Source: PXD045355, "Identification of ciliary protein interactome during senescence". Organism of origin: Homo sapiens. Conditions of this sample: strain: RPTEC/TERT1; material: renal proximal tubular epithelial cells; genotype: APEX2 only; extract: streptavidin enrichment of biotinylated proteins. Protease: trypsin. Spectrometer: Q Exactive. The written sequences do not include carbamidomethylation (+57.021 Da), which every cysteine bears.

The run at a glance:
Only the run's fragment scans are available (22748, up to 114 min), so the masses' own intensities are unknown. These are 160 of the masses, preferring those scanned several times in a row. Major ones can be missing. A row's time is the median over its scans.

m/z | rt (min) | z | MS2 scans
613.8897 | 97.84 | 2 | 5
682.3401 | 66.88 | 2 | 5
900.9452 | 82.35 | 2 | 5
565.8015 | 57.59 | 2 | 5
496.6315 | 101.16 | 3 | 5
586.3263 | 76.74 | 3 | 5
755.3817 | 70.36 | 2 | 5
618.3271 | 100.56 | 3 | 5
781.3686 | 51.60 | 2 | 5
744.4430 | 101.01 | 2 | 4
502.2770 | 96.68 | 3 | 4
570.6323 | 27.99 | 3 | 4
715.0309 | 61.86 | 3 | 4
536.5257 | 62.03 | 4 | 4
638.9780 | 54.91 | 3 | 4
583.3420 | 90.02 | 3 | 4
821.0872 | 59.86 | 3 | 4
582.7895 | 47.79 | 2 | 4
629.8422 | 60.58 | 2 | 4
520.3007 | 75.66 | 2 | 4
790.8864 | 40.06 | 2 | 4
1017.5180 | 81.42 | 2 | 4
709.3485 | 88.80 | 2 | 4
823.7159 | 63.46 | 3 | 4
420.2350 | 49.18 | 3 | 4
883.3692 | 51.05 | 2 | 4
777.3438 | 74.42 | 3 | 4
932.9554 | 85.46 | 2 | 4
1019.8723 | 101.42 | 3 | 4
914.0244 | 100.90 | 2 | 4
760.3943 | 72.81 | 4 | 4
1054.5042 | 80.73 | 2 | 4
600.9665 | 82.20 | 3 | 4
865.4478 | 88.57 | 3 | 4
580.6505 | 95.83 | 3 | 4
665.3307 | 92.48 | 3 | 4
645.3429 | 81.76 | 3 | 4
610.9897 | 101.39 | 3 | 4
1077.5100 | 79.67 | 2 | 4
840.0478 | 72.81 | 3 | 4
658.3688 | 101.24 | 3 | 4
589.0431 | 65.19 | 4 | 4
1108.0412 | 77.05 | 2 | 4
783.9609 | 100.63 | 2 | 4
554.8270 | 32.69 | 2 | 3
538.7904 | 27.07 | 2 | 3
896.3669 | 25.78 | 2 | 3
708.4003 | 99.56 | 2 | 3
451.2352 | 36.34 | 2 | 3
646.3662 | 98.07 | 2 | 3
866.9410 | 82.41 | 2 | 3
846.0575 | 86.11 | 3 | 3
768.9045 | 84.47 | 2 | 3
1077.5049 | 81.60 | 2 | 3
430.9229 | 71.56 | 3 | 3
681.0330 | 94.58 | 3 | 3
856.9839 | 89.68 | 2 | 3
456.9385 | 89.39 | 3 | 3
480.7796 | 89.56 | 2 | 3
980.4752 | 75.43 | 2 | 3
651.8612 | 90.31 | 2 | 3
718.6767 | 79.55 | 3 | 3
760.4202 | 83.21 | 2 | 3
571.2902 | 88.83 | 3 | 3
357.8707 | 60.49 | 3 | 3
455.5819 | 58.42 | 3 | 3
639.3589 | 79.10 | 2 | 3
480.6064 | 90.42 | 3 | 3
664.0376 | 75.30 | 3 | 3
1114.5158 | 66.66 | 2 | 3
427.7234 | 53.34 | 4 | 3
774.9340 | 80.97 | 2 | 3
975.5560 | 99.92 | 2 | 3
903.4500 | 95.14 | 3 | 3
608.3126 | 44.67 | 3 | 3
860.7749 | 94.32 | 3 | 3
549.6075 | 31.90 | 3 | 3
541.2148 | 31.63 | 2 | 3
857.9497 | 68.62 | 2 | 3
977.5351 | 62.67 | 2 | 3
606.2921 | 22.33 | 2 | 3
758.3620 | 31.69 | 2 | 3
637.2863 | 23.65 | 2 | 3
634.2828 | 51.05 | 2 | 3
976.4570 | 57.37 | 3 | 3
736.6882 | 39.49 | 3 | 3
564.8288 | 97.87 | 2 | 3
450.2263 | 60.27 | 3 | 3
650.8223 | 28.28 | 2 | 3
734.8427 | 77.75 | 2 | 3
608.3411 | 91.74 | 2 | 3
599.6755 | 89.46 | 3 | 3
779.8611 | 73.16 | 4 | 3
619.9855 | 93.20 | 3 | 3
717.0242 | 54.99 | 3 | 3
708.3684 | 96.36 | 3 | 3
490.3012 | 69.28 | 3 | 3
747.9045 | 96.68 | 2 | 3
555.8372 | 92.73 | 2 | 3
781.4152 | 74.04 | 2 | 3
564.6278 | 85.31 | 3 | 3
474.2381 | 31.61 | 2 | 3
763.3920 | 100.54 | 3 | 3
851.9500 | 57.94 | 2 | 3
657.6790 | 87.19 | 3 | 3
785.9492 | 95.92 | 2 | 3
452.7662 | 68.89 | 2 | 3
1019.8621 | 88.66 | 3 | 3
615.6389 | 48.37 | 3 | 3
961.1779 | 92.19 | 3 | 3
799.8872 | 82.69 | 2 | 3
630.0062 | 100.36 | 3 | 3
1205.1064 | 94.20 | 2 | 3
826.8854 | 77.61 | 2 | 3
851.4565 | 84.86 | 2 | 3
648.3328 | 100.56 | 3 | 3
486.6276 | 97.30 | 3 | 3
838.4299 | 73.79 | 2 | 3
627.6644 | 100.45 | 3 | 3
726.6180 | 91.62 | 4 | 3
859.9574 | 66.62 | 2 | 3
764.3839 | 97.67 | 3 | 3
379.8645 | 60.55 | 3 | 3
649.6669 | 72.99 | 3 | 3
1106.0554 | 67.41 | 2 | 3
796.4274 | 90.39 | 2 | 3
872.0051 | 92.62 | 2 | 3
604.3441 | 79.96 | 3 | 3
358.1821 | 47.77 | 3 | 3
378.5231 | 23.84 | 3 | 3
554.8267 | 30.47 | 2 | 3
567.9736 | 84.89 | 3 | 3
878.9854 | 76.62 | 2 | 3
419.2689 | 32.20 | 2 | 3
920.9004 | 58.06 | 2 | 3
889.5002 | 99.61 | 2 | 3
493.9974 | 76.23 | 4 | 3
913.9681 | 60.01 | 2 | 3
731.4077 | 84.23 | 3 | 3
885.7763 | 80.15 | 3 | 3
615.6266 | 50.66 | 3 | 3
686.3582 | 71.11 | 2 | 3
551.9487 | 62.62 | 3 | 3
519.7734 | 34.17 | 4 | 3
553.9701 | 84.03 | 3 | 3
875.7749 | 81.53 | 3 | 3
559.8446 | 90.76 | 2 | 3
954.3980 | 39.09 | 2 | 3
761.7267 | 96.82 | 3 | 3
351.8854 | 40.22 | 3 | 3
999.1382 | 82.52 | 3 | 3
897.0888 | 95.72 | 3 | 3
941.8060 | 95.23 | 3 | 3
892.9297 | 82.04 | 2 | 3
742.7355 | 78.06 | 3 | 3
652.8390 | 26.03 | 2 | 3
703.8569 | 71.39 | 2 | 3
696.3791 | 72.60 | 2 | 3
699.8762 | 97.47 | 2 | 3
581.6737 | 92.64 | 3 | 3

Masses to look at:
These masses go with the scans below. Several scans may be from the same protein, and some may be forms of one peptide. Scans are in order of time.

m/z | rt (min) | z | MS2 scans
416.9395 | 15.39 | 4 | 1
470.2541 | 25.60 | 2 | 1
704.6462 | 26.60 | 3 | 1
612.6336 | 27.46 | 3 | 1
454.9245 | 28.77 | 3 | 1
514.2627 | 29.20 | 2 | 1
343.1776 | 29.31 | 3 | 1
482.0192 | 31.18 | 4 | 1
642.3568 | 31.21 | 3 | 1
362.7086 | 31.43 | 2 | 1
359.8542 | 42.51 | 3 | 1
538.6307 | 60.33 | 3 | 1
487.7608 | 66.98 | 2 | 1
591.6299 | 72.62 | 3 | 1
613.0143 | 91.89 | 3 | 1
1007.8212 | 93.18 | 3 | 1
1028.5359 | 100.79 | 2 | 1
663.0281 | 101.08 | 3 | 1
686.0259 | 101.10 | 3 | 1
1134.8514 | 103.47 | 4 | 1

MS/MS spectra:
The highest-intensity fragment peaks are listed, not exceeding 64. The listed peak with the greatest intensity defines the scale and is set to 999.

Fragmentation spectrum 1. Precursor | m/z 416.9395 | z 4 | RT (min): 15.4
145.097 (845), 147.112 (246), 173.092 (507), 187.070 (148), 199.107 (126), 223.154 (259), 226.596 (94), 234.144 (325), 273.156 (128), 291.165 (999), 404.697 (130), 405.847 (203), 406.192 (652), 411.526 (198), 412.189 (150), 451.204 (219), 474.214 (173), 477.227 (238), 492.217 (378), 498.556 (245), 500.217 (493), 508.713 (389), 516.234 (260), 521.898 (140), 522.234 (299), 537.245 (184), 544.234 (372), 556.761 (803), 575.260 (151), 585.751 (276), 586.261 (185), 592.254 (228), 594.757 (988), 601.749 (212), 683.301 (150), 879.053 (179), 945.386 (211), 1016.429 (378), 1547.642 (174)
Sequences that fit:
- TAADKDRGEEDADGSK: 0.99
From: Eukaryotic translation initiation factor 4 gamma 1 (EIF4G1, Q04637)
Peak identities: a2 (145.097) | y1 (147.112) | b2 (173.092) | internal AD (187.070) | y2 (234.144) | y3-H2O (273.156) | y3 (291.165) | y4 (406.192) | y5 (477.227) | y15+++ (521.898) | b10++ (537.245) | b11-H2O++ (585.751) | y6 (592.254) | b11++ (594.757)

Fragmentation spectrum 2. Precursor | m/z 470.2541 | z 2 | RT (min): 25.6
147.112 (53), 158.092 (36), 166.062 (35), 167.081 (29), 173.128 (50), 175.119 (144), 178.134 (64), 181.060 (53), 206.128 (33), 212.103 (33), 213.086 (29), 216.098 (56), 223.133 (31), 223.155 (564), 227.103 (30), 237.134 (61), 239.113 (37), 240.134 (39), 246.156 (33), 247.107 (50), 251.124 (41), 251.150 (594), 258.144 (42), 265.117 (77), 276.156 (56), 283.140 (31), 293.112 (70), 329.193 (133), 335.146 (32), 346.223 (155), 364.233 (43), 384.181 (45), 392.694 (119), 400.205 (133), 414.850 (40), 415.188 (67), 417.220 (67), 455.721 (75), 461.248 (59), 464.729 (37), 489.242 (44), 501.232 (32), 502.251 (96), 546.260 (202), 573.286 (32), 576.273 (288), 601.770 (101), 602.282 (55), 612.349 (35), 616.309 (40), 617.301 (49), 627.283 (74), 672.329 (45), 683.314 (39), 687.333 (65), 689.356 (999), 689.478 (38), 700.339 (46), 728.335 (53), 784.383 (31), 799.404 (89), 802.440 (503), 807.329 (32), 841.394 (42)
Sequences that fit:
- HLLSGQER: 0.99
From: Tyrosine-protein phosphatase non-receptor type 14 (PTPN14, Q15678)
Peak identities: y1-NH3 (158.092) | y1 (175.119) | a2 (223.155) | internal LSG-H2O (240.134) | b2 (251.150) | internal LSG (258.144) | b3-H2O (346.223) | b3 (364.233) | parent-H2O++ (461.248) | y4 (489.242) | y5 (576.273) | y6-NH3 (672.329) | y6 (689.356) | y7 (802.440)

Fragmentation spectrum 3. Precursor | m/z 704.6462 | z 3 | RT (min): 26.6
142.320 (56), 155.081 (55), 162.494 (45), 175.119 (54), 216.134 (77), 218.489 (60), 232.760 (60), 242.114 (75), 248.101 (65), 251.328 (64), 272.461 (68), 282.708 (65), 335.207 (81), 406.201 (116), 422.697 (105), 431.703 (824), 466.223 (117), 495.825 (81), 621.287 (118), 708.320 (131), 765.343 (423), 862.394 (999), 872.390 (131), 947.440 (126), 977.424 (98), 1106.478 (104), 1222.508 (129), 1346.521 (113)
Sequences that fit:
- SKGDCQTLSEGSPGSSQSGSR: 0.99
From: E3 ubiquitin-protein ligase TRIM37 (TRIM37, O94972)
Peak identities: internal PG (155.081) | y1 (175.119) | b2 (216.134) | y4 (406.201) | y9-H2O++ (422.697) | y9++ (431.703) | y10-H2O++ (466.223) | y6 (621.287) | y7 (708.320) | y8 (765.343) | y9 (862.394) | b8-H2O (872.390) | b9 (977.424) | b10 (1106.478) | y13 (1222.508)

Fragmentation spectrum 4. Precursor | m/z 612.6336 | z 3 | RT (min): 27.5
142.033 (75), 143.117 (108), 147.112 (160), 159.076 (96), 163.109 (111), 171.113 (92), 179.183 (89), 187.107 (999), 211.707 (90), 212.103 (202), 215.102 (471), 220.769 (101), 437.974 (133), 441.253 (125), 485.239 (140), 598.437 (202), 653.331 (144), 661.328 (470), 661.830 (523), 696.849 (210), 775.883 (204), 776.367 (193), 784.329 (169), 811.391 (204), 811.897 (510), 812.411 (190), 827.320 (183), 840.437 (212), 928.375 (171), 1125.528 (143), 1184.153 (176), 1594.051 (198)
Sequences that fit:
- DVASAAPEKAENPAGHGSK: 0.90
From: Polymerase delta-interacting protein 2 (POLDIP2, Q9Y2S7)
Peak identities: internal VA-CO (143.117) | y1 (147.112) | internal AS (159.076) | internal VA (171.113) | a2 (187.107) | internal NP (212.103) | b2 (215.102) | y5 (485.239) | y7 (653.331) | y13++ (661.328) | y13++ 13C (661.830) | y14++ (696.849) | y16++ (775.883) | y17++ (811.391)

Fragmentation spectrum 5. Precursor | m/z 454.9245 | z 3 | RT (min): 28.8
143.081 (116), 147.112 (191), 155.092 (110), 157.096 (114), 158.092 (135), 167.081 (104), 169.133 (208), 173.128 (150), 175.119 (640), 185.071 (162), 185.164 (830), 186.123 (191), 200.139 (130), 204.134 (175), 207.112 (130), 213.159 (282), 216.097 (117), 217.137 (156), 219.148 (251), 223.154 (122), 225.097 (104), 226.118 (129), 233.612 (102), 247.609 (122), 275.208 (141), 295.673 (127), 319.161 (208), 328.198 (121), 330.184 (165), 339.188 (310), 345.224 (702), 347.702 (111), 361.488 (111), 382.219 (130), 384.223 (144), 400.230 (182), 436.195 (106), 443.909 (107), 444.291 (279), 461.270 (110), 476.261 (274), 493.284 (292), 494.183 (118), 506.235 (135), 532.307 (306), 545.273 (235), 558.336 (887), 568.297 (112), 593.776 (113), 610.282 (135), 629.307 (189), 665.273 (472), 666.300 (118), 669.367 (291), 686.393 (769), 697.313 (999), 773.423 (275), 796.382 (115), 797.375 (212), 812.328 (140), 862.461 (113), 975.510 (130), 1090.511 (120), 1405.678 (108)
Sequences that fit:
- HKLNPSQNVAVR: 0.99
From: 3'-5' exoribonuclease HELZ2 (HELZ2, Q9BYK8)
Peak identities: y1-NH3 (158.092) | y1 (175.119) | b5++ (295.673) | y3-NH3 (328.198) | b6-H2O++ (330.184) | b6++ (339.188) | y3 (345.224) | internal NVAV (384.223) | y4 (444.291) | b4-NH3 (476.261) | b4 (493.284) | y5 (558.336) | y6-NH3 (669.367) | y6 (686.393) | y7 (773.423)

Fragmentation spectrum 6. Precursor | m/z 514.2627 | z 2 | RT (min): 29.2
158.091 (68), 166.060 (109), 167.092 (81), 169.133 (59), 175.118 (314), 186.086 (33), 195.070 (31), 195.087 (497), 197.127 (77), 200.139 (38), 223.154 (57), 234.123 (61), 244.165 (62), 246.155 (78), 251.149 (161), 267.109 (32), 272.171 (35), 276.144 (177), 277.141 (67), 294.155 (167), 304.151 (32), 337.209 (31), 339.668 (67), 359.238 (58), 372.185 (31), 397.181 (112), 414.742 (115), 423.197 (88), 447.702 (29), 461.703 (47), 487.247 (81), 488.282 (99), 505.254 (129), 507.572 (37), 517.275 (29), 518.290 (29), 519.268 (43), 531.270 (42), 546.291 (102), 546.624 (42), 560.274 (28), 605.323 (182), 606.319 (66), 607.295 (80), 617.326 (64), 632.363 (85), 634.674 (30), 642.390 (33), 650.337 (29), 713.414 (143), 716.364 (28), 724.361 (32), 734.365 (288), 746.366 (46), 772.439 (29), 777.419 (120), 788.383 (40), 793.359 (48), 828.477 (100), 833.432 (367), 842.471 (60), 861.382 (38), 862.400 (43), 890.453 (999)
Sequences that fit:
- HGVESTLER: 0.99
From: Eukaryotic translation initiation factor 4 gamma 1 (EIF4G1, Q04637)
Peak identities: y1-NH3 (158.091) | a2 (167.092) | y1 (175.118) | b2 (195.087) | b3-H2O (276.144) | b3 (294.155) | b4 (423.197) | parent-H2O++ (505.254) | y4 (518.290) | y5 (605.323) | b7 (724.361) | y6 (734.365) | y7 (833.432) | y8 (890.453)
Probably co-isolated: HRPSEADEEELAR, 3+, precursor 513.58. Ions: y2 (246.155) | y3 (359.238) | y4 (488.282) | b5 (607.295) | y5 (617.326) | y6 (746.366) | b7 (793.359)

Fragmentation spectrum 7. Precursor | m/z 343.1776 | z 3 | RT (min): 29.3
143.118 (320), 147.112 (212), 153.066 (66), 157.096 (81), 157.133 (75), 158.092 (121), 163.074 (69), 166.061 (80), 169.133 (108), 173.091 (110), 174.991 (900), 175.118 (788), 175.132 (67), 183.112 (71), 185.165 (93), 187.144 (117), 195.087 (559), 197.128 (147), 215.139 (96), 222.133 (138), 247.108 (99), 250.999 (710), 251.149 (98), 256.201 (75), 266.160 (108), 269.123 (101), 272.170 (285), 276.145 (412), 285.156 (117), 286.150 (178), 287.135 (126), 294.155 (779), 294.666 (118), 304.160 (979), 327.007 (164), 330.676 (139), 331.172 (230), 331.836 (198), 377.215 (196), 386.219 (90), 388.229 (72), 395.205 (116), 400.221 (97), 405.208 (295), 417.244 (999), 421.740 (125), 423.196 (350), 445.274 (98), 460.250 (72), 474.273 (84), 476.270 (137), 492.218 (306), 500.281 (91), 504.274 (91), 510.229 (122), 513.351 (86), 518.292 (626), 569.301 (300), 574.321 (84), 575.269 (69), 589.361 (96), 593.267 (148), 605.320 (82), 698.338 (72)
Same neutral mass as scan 6, at another charge and at about the same time. The peaks in common include that scan's b2, b3, b4, y1, y4 and y5.
Sequences that fit:
- HGVESTLER: 0.99
From: Eukaryotic translation initiation factor 4 gamma 1 (EIF4G1, Q04637)
Peak identities: internal GV (157.096) | y1-NH3 (158.092) | y1 (175.118) | internal TL-CO (187.144) | b2 (195.087) | internal TL-H2O (197.128) | internal TL (215.139) | a3 (266.160) | b3-H2O (276.145) | y2-H2O (286.150) | y2-NH3 (287.135) | b3 (294.155) | y2 (304.160) | a4 (395.205) | y3-NH3 (400.221) | y3 (417.244) | b4 (423.196) | b5-H2O (492.218) | y4-H2O (500.281) | b5 (510.229) | y4 (518.292) | b6-H2O (593.267) | y5 (605.320)

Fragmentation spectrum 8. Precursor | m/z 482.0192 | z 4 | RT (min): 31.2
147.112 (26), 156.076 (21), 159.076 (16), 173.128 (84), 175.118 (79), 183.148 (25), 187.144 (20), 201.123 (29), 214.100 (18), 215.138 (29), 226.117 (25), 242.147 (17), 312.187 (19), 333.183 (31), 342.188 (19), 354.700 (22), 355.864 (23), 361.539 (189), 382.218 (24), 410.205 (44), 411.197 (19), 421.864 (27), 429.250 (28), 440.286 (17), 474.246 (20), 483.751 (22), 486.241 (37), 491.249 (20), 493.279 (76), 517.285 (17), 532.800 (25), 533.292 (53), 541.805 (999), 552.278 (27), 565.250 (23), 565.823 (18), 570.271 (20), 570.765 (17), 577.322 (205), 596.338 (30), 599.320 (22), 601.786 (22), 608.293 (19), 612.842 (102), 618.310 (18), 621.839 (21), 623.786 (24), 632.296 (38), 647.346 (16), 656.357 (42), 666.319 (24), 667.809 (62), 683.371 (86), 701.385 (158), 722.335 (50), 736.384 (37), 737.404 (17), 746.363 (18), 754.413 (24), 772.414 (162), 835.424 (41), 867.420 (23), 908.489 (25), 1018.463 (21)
Sequences that fit:
- KPLTSSSAAPQRPISTQR: 0.99
From: Microtubule-associated protein RP/EB family member 1 (MAPRE1, Q15691)
Peak identities: internal SA (159.076) | internal IS-CO (173.128) | y1 (175.118) | internal LT-CO (187.144) | internal IS (201.123) | internal LT (215.138) | internal PQ (226.117) | b7-H2O++ (342.188) | y9+++ (361.539) | internal PQR (382.218) | y7++ (429.250) | b4 (440.286) | y8++ (493.279) | y9-H2O++ (532.800) | y9-NH3++ (533.292) | y9++ (541.805) | y10++ (577.322) | b6-H2O (596.338) | b12++ (612.842) | y12-H2O++ (647.346) | y12++ (656.357) | b7-H2O (683.371) | b7 (701.385) | b8-H2O (754.413) | b8 (772.414)

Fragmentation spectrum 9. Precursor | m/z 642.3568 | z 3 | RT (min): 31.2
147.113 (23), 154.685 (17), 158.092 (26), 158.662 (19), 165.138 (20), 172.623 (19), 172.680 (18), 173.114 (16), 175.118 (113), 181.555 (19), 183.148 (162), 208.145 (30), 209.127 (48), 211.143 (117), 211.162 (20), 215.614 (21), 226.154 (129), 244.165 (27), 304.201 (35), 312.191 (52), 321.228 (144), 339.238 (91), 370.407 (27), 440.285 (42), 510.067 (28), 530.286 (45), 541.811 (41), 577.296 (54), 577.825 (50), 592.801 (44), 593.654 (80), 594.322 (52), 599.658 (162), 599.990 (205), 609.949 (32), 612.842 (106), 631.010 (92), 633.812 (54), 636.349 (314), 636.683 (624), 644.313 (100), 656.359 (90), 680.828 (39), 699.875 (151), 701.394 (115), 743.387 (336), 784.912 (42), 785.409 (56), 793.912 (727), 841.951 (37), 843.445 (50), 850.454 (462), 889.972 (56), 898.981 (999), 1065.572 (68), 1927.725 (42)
The same neutral mass as scan 8, at another charge and at about the same time. Recurring here: that scan's b4, b12++, y1, y9++ and y12++.
Sequences that fit:
- KPLTSSSAAPQRPISTQR: 0.99
From: Microtubule-associated protein RP/EB family member 1 (MAPRE1, Q15691)
Peak identities: y1-NH3 (158.092) | y1 (175.118) | internal PL-CO (183.148) | b2-H2O (208.145) | b2-NH3 (209.127) | internal PL (211.143) | b2 (226.154) | internal PLT (312.191) | b3-H2O (321.228) | b3 (339.238) | b4 (440.285) | y9++ (541.811) | y17+++ (599.658) | y17+++ 13C (599.990) | b12++ (612.842) | parent-H2O+++ (636.349) | parent-NH3+++ (636.683) | y12++ (656.359) | y13++ (699.875) | y14++ (743.387) | y15-H2O++ (784.912) | y15-NH3++ (785.409) | y15++ (793.912) | y16-NH3++ (841.951) | b9 (843.445) | y16++ (850.454) | y17-H2O++ (889.972) | y17++ (898.981) | y9-NH3 (1065.572)

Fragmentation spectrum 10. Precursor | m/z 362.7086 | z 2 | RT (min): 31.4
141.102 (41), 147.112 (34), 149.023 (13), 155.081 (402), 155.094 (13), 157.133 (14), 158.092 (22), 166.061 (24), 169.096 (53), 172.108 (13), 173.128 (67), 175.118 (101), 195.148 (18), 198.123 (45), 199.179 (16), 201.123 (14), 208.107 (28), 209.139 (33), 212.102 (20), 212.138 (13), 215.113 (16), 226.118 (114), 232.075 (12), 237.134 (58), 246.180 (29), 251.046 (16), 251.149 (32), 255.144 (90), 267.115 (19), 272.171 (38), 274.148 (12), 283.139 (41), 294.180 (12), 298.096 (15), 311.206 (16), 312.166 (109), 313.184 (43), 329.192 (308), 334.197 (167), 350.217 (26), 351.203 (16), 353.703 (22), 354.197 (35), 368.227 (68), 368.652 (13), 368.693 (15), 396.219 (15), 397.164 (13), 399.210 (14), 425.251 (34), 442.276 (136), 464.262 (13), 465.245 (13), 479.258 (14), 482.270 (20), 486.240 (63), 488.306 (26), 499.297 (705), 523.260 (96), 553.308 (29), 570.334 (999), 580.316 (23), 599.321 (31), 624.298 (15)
Sequences that fit:
- GPAGLGPR: 0.99
From: Eukaryotic translation initiation factor 4 gamma 1 (EIF4G1, Q04637)
Peak identities: internal PA-CO (141.102) | b2 (155.081) | y1-NH3 (158.092) | internal PA (169.096) | y1 (175.118) | a3 (198.123) | b3-H2O (208.107) | b3 (226.118) | y2-NH3 (255.144) | y2 (272.171) | b4 (283.139) | y3-NH3 (312.166) | y3 (329.192) | y7++ (334.197) | parent-H2O++ (353.703) | parent-NH3++ (354.197) | a5 (368.227) | b5 (396.219) | y4-NH3 (425.251) | y4 (442.276) | y5-NH3 (482.270) | y5 (499.297) | y6-NH3 (553.308) | y6 (570.334)

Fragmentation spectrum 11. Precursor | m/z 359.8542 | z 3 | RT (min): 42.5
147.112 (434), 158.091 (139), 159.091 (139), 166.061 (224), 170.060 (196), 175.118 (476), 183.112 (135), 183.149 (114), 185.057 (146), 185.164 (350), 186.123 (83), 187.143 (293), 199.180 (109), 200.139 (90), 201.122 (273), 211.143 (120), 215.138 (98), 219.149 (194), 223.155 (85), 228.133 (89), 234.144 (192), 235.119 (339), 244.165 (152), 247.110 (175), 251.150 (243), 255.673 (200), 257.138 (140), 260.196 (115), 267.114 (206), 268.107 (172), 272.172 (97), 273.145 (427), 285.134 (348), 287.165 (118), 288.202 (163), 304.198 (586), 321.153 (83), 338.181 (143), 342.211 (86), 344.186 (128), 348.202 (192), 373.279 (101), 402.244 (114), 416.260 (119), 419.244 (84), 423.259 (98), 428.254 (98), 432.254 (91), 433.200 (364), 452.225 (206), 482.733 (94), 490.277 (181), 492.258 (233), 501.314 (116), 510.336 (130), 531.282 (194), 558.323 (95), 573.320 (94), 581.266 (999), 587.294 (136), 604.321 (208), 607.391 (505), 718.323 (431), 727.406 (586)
Sequences that fit:
- LVFHENYR: 0.99
From: 3'-5' exoribonuclease HELZ2 (HELZ2, Q9BYK8)
Peak identities: y1-NH3 (158.091) | y1 (175.118) | a2 (185.164) | y2-NH3 (321.153) | y2 (338.181) | y6++ (433.200) | y3 (452.225) | y7++ (482.733) | y4 (581.266) | y5 (718.323)

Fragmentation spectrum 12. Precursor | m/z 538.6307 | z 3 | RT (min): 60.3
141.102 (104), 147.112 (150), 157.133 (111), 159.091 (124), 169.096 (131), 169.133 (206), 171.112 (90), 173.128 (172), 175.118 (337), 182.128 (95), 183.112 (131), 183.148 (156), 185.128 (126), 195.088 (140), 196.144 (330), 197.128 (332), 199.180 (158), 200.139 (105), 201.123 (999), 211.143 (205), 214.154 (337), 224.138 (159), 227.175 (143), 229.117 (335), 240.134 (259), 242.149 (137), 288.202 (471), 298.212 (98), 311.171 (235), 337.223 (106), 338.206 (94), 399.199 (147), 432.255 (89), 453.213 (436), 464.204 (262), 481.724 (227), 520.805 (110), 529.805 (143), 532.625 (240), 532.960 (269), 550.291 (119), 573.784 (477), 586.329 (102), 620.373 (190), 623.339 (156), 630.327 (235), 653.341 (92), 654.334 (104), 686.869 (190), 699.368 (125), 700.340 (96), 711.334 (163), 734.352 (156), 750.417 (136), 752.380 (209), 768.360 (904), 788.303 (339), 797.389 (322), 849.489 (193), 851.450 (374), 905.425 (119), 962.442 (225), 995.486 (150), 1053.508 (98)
Sequences that fit:
- QILLALGHGGSAYSAR: 0.99
From: 3'-5' exoribonuclease HELZ2 (HELZ2, Q9BYK8)
Peak identities: y1 (175.118) | a2 (214.154) | b2-H2O (224.138) | b2 (242.149) | internal LLA (298.212) | b3-H2O (337.223) | b3-NH3 (338.206) | y9++ (453.213) | y10++ (481.724) | parent-H2O+++ (532.625) | parent-H2O+++ 13C (532.960) | y12++ (573.784) | y13++ (630.327) | y14++ (686.869) | y7 (711.334) | y8 (768.360) | y9 (905.425) | y10 (962.442)

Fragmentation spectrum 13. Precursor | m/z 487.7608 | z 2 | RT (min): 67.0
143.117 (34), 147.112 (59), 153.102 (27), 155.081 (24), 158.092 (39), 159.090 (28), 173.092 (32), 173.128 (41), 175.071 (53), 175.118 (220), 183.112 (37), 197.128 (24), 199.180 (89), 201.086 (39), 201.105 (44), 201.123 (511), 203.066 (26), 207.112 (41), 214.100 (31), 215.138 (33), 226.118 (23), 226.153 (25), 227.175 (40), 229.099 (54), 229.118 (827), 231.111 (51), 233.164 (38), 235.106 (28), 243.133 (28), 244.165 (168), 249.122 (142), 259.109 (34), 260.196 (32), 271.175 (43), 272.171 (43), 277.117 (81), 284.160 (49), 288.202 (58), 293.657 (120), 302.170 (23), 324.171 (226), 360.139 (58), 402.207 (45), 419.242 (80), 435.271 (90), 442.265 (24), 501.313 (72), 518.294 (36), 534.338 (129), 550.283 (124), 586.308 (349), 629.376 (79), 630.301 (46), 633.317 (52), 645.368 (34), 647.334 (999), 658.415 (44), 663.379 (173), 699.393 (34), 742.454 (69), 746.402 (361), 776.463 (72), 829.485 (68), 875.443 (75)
Sequences that fit:
- VEVPMMLR: 0.99
From: Tyrosine-protein phosphatase non-receptor type 14 (PTPN14, Q15678)
Peak identities: y1-NH3 (158.092) | y1 (175.118) | internal VP (197.128) | internal PM-CO (201.105) | a2 (201.123) | internal PM (229.099) | b2 (229.118) | y2-NH3 (271.175) | y2 (288.202) | y5++ (324.171) | internal PMM (360.139) | y3 (419.242) | y4 (550.283) | y5-NH3 (630.301) | y5 (647.334) | y6 (746.402) | y7 (875.443)

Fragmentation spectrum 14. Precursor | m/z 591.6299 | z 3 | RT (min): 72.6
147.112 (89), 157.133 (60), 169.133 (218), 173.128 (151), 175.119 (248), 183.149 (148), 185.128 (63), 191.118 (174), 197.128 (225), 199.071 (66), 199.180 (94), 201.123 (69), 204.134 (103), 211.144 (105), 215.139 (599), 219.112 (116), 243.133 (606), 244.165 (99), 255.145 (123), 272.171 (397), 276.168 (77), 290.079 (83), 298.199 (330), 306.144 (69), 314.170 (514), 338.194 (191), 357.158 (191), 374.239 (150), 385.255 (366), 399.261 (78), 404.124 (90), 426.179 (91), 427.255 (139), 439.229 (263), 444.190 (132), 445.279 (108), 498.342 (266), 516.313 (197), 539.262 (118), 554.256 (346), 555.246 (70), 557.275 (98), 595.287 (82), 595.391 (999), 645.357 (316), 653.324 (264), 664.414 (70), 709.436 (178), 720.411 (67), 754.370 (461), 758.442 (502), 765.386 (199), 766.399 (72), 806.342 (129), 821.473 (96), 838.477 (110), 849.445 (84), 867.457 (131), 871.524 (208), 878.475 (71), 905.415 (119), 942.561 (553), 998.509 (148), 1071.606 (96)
Sequences that fit:
- FAPVCSICENPIIPR: 0.99
From: Filamin-binding LIM protein 1 (FBLIM1, Q8WUP2)
Peak identities: y1 (175.119) | a2 (191.118) | b2 (219.112) | y2-NH3 (255.145) | y2 (272.171) | y5++ (298.199) | internal PVC (357.158) | y3 (385.255) | internal CEN (404.124) | internal PVCS (444.190) | y4 (498.342) | internal PVCSI (557.275) | y5 (595.391) | y6 (709.436) | y7 (838.477) | y8 (998.509)

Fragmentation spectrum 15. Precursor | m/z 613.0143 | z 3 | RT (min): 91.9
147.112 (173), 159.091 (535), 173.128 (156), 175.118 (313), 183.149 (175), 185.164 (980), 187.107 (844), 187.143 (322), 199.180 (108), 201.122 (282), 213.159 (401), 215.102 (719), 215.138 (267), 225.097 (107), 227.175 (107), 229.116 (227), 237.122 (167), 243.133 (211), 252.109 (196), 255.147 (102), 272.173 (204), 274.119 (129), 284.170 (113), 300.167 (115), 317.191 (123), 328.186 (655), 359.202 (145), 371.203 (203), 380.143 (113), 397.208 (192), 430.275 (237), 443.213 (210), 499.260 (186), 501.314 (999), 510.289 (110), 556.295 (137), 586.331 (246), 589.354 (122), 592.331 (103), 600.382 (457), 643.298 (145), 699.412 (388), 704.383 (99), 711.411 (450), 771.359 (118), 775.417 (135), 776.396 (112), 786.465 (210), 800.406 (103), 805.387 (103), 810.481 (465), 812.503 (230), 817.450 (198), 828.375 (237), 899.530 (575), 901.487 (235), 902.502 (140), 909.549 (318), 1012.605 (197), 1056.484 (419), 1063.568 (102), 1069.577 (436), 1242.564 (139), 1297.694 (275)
Sequences that fit:
- VLDVLDLCVVVLQSHK: 0.99
From: TELO2-interacting protein 1 homolog (TTI1, O43156)
Peak identities: y1 (147.112) | a2 (185.164) | b2 (213.159) | y2 (284.170) | b3 (328.186) | y3 (371.203) | internal DVLD (443.213) | y4 (499.260) | y6 (711.411) | y7 (810.481) | y8 (909.549) | y9 (1069.577) | y11 (1297.694)

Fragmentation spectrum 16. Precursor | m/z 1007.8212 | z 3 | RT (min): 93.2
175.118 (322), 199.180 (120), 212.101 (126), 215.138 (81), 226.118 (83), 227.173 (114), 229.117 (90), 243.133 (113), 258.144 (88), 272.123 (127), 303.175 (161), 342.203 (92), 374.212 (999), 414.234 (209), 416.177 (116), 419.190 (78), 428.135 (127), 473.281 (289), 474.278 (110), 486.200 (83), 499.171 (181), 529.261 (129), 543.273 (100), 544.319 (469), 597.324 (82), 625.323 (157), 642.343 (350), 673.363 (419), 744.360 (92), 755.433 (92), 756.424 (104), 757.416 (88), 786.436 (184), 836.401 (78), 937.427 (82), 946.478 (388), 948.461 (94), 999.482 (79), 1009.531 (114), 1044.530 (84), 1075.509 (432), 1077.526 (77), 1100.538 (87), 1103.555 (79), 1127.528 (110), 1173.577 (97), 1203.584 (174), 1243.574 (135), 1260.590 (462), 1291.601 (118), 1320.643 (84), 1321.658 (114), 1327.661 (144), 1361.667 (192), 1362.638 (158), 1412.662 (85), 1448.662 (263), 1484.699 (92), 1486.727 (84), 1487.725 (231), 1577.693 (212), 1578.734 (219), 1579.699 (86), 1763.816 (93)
Sequences that fit:
- LLDSNVIECTLSVESTGQECLEAVAQR: 0.99
From: Tyrosine-protein phosphatase non-receptor type 14 (PTPN14, Q15678)
Peak identities: y1 (175.118) | a2 (199.180) | internal TL (215.138) | b2 (227.173) | internal LD (229.117) | internal IE (243.133) | y2 (303.175) | b3 (342.203) | y3 (374.212) | internal SNVI (414.234) | internal DSNV (416.177) | y4 (473.281) | y9-H2O++ (529.261) | b5 (543.273) | y5 (544.319) | b6-NH3 (625.323) | b6 (642.343) | y6 (673.363) | b7 (755.433) | y7 (786.436) | y8 (946.478) | y9 (1075.509) | b10-H2O (1127.528) | y10 (1203.584) | y11-NH3 (1243.574) | y11 (1260.590) | b12-H2O (1327.661) | y12 (1361.667) | y13 (1448.662) | y14 (1577.693) | y16 (1763.816)

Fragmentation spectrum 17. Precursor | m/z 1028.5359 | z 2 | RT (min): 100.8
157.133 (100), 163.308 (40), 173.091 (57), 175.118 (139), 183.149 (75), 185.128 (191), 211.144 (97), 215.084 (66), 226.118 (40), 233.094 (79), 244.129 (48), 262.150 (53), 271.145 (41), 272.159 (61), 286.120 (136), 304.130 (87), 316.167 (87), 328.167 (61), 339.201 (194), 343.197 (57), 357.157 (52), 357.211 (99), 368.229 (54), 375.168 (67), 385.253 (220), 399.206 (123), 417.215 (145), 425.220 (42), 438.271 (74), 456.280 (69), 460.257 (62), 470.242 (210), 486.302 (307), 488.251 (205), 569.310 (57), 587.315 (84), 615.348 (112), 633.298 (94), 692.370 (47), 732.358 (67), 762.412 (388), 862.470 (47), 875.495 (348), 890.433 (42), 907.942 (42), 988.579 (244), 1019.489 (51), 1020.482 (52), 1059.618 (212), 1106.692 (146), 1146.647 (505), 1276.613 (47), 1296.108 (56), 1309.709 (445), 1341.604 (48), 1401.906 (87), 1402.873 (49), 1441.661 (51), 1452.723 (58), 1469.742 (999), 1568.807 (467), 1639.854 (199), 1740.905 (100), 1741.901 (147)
Sequences that fit:
- ALMTAVCYSAIIFETPLR: 0.99
From: Eukaryotic translation initiation factor 4 gamma 1 (EIF4G1, Q04637)
Peak identities: a2 (157.133) | internal TA (173.091) | y1 (175.118) | internal PL-CO (183.149) | b2 (185.128) | internal PL (211.144) | internal MT-H2O (215.084) | internal MT (233.094) | internal TAV (272.159) | internal MTA-H2O (286.120) | internal MTA (304.130) | b3 (316.167) | y3-NH3 (368.229) | y3 (385.253) | b4-H2O (399.206) | b4 (417.215) | a5 (460.257) | b5-H2O (470.242) | y4 (486.302) | b5 (488.251) | b6-H2O (569.310) | b6 (587.315) | y5 (615.348) | y6 (762.412) | y7 (875.495) | y8 (988.579) | y9 (1059.618) | y10 (1146.647) | y11 (1309.709) | y12-NH3 (1452.723) | y12 (1469.742) | y13 (1568.807) | y14 (1639.854) | y15 (1740.905) | y15 13C (1741.901)

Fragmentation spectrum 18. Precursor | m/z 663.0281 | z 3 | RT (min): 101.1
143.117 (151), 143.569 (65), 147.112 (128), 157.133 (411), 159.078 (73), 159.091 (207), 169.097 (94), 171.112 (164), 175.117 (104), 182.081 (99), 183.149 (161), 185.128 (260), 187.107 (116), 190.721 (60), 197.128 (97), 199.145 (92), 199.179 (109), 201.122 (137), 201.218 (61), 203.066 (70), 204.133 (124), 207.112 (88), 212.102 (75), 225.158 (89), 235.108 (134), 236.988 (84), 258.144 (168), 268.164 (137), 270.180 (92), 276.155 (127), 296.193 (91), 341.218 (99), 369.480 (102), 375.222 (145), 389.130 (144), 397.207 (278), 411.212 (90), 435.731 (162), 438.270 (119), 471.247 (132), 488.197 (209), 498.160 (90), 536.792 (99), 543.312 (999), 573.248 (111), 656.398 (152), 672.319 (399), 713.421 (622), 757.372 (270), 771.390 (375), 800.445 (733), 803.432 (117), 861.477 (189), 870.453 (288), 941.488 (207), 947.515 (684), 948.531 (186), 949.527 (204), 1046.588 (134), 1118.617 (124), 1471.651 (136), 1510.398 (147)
Sequences that fit:
- ALDSDAVVVAVFSGLPAVEK: 0.99
From: E3 ubiquitin-protein ligase TRIM37 (TRIM37, O94972)
Peak identities: internal AV-CO (143.117) | y1 (147.112) | a2 (157.133) | internal PA (169.097) | internal AV (171.112) | b2 (185.128) | internal VV (199.145) | internal DS (203.066) | internal FS-CO (207.112) | internal FS (235.108) | y2-H2O (258.144) | internal GLP (268.164) | internal AVV (270.180) | y2 (276.155) | y3 (375.222) | internal DSDA (389.130) | internal PAVE (397.207) | y5 (543.312) | b6 (573.248) | y6 (656.398) | b7 (672.319) | y7 (713.421) | b8 (771.390) | y8 (800.445) | b9 (870.453) | b10 (941.488) | y9 (947.515) | y19-H2O++ (949.527) | y10 (1046.588)

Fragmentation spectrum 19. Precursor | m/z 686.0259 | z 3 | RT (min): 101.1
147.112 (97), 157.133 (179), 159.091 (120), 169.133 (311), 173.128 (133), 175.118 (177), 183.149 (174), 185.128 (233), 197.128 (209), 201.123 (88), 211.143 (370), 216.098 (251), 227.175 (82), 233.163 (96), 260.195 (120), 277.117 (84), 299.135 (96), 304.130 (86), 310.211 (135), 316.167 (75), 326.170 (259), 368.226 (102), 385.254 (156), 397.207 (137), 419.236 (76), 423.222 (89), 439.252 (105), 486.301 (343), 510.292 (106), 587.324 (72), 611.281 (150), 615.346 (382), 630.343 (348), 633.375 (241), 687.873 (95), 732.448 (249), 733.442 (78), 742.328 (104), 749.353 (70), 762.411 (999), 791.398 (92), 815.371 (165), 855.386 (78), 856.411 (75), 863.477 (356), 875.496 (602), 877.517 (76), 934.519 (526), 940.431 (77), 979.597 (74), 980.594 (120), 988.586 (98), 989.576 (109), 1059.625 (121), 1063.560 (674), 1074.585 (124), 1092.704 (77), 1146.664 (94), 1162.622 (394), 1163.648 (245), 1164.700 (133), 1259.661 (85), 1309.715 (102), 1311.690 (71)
The same neutral mass as scan 17, in a different charge state and at about the same time. Recurring here: scan 17's y4, y5, y6, y7, y8, y9, y10 and y11.
Sequences that fit:
- ALMTAVCYSAIIFETPLR: 0.99
From: Eukaryotic translation initiation factor 4 gamma 1 (EIF4G1, Q04637)
Peak identities: a2 (157.133) | y1 (175.118) | b2 (185.128) | internal MTA (304.130) | b3 (316.167) | y3-NH3 (368.226) | y3 (385.254) | y4 (486.301) | b6 (587.324) | y5 (615.346) | y6 (762.411) | y7 (875.496) | y8 (988.586) | y9 (1059.625) | y10 (1146.664) | y11 (1309.715)

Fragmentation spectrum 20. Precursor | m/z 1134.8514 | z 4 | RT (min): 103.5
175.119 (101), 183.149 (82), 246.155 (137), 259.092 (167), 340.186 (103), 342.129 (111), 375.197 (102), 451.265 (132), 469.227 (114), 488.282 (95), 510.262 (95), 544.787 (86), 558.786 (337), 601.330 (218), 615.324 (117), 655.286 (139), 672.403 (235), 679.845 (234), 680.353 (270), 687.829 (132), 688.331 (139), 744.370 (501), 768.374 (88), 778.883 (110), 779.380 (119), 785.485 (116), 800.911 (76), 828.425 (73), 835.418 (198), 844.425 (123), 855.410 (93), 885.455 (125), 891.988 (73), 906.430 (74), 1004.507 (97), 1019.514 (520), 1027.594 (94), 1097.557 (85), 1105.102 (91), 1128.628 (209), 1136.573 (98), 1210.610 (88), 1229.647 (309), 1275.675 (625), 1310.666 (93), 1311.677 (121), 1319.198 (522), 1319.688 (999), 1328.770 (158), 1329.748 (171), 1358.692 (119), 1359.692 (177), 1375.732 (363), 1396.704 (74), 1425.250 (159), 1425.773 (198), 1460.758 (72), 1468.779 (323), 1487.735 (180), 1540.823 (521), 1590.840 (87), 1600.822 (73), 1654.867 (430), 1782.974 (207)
Sequences that fit:
- ISLHPIEDNPIEEISVLSPEDLEAIKNPDSITNQIALLEAR: 0.90
Peak identities: y1 (175.119) | y2 (246.155) | internal EE (259.092) | internal PIE (340.186) | internal PED (342.129) | y3 (375.197) | b4 (451.265) | internal PIEE (469.227) | y4 (488.282) | b9++ (510.262) | b10++ (558.786) | b11++ (615.324) | y6 (672.403) | b12++ (679.845) | b12++ 13C (680.353) | b13++ (744.370) | y7 (785.485) | b14++ (800.911) | b15-H2O++ (835.418) | b15++ (844.425) | b16-NH3++ (885.455) | y16++ (891.988) | b9 (1019.514) | y9 (1027.594) | y20++ (1105.102) | y10 (1128.628) | b11 (1229.647) | y23++ (1275.675) | y24-NH3++ (1310.666) | y24++ (1319.198) | b12 (1358.692) | b12 13C (1359.692) | y25++ (1375.732) | y26++ (1425.250) | y13-H2O (1425.773) | y27++ (1468.779) | b13 (1487.735) | y14 (1540.823) | b14 (1600.822) | y15 (1654.867) | y16 (1782.974)

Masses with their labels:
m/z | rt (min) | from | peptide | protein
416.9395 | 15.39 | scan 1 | TAADKDRGEEDADGSK | EIF4G1
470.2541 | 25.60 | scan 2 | HLLSGQER | PTPN14
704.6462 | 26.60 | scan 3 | SKGDCQTLSEGSPGSSQSGSR | TRIM37
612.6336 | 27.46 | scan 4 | DVASAAPEKAENPAGHGSK | POLDIP2
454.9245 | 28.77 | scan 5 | HKLNPSQNVAVR | HELZ2
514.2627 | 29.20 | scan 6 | HGVESTLER | EIF4G1
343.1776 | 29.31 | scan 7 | HGVESTLER | EIF4G1
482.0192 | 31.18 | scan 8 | KPLTSSSAAPQRPISTQR | MAPRE1
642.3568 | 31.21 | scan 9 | KPLTSSSAAPQRPISTQR | MAPRE1
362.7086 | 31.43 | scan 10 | GPAGLGPR | EIF4G1
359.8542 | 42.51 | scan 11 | LVFHENYR | HELZ2
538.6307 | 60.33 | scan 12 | QILLALGHGGSAYSAR | HELZ2
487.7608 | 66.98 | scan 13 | VEVPMMLR | PTPN14
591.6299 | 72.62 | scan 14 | FAPVCSICENPIIPR | FBLIM1
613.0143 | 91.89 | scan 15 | VLDVLDLCVVVLQSHK | TTI1
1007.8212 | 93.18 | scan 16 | LLDSNVIECTLSVESTGQECLEAVAQR | PTPN14
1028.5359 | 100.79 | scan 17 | ALMTAVCYSAIIFETPLR | EIF4G1
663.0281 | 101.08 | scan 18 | ALDSDAVVVAVFSGLPAVEK | TRIM37
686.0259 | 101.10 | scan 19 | ALMTAVCYSAIIFETPLR | EIF4G1
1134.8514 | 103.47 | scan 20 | ISLHPIEDNPIEEISVLSPEDLEAIKNPDSITNQIALLEAR | -

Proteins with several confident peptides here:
- Scans 1, 6, 7, 10, 17 and 19: 4 peptides of Eukaryotic translation initiation factor 4 gamma 1 (EIF4G1, Q04637). These scans cover residues 695-702, 741-756, 1281-1289 and 1481-1498 of its 1599 residues.
- Scans 2, 13 and 16: 3 peptides of Tyrosine-protein phosphatase non-receptor type 14 (PTPN14, Q15678). These scans cover residues 27-53, 1060-1067 and 1147-1154 of its 1187 residues.
- Scans 3 and 18: 2 peptides of E3 ubiquitin-protein ligase TRIM37 (TRIM37, O94972). These scans cover residues 786-806 and 832-851 of its 964 residues.
- Scans 5, 11 and 12: 3 peptides of 3'-5' exoribonuclease HELZ2 (HELZ2, Q9BYK8). These scans cover residues 984-991, 1933-1948 and 2398-2409 of its 2896 residues.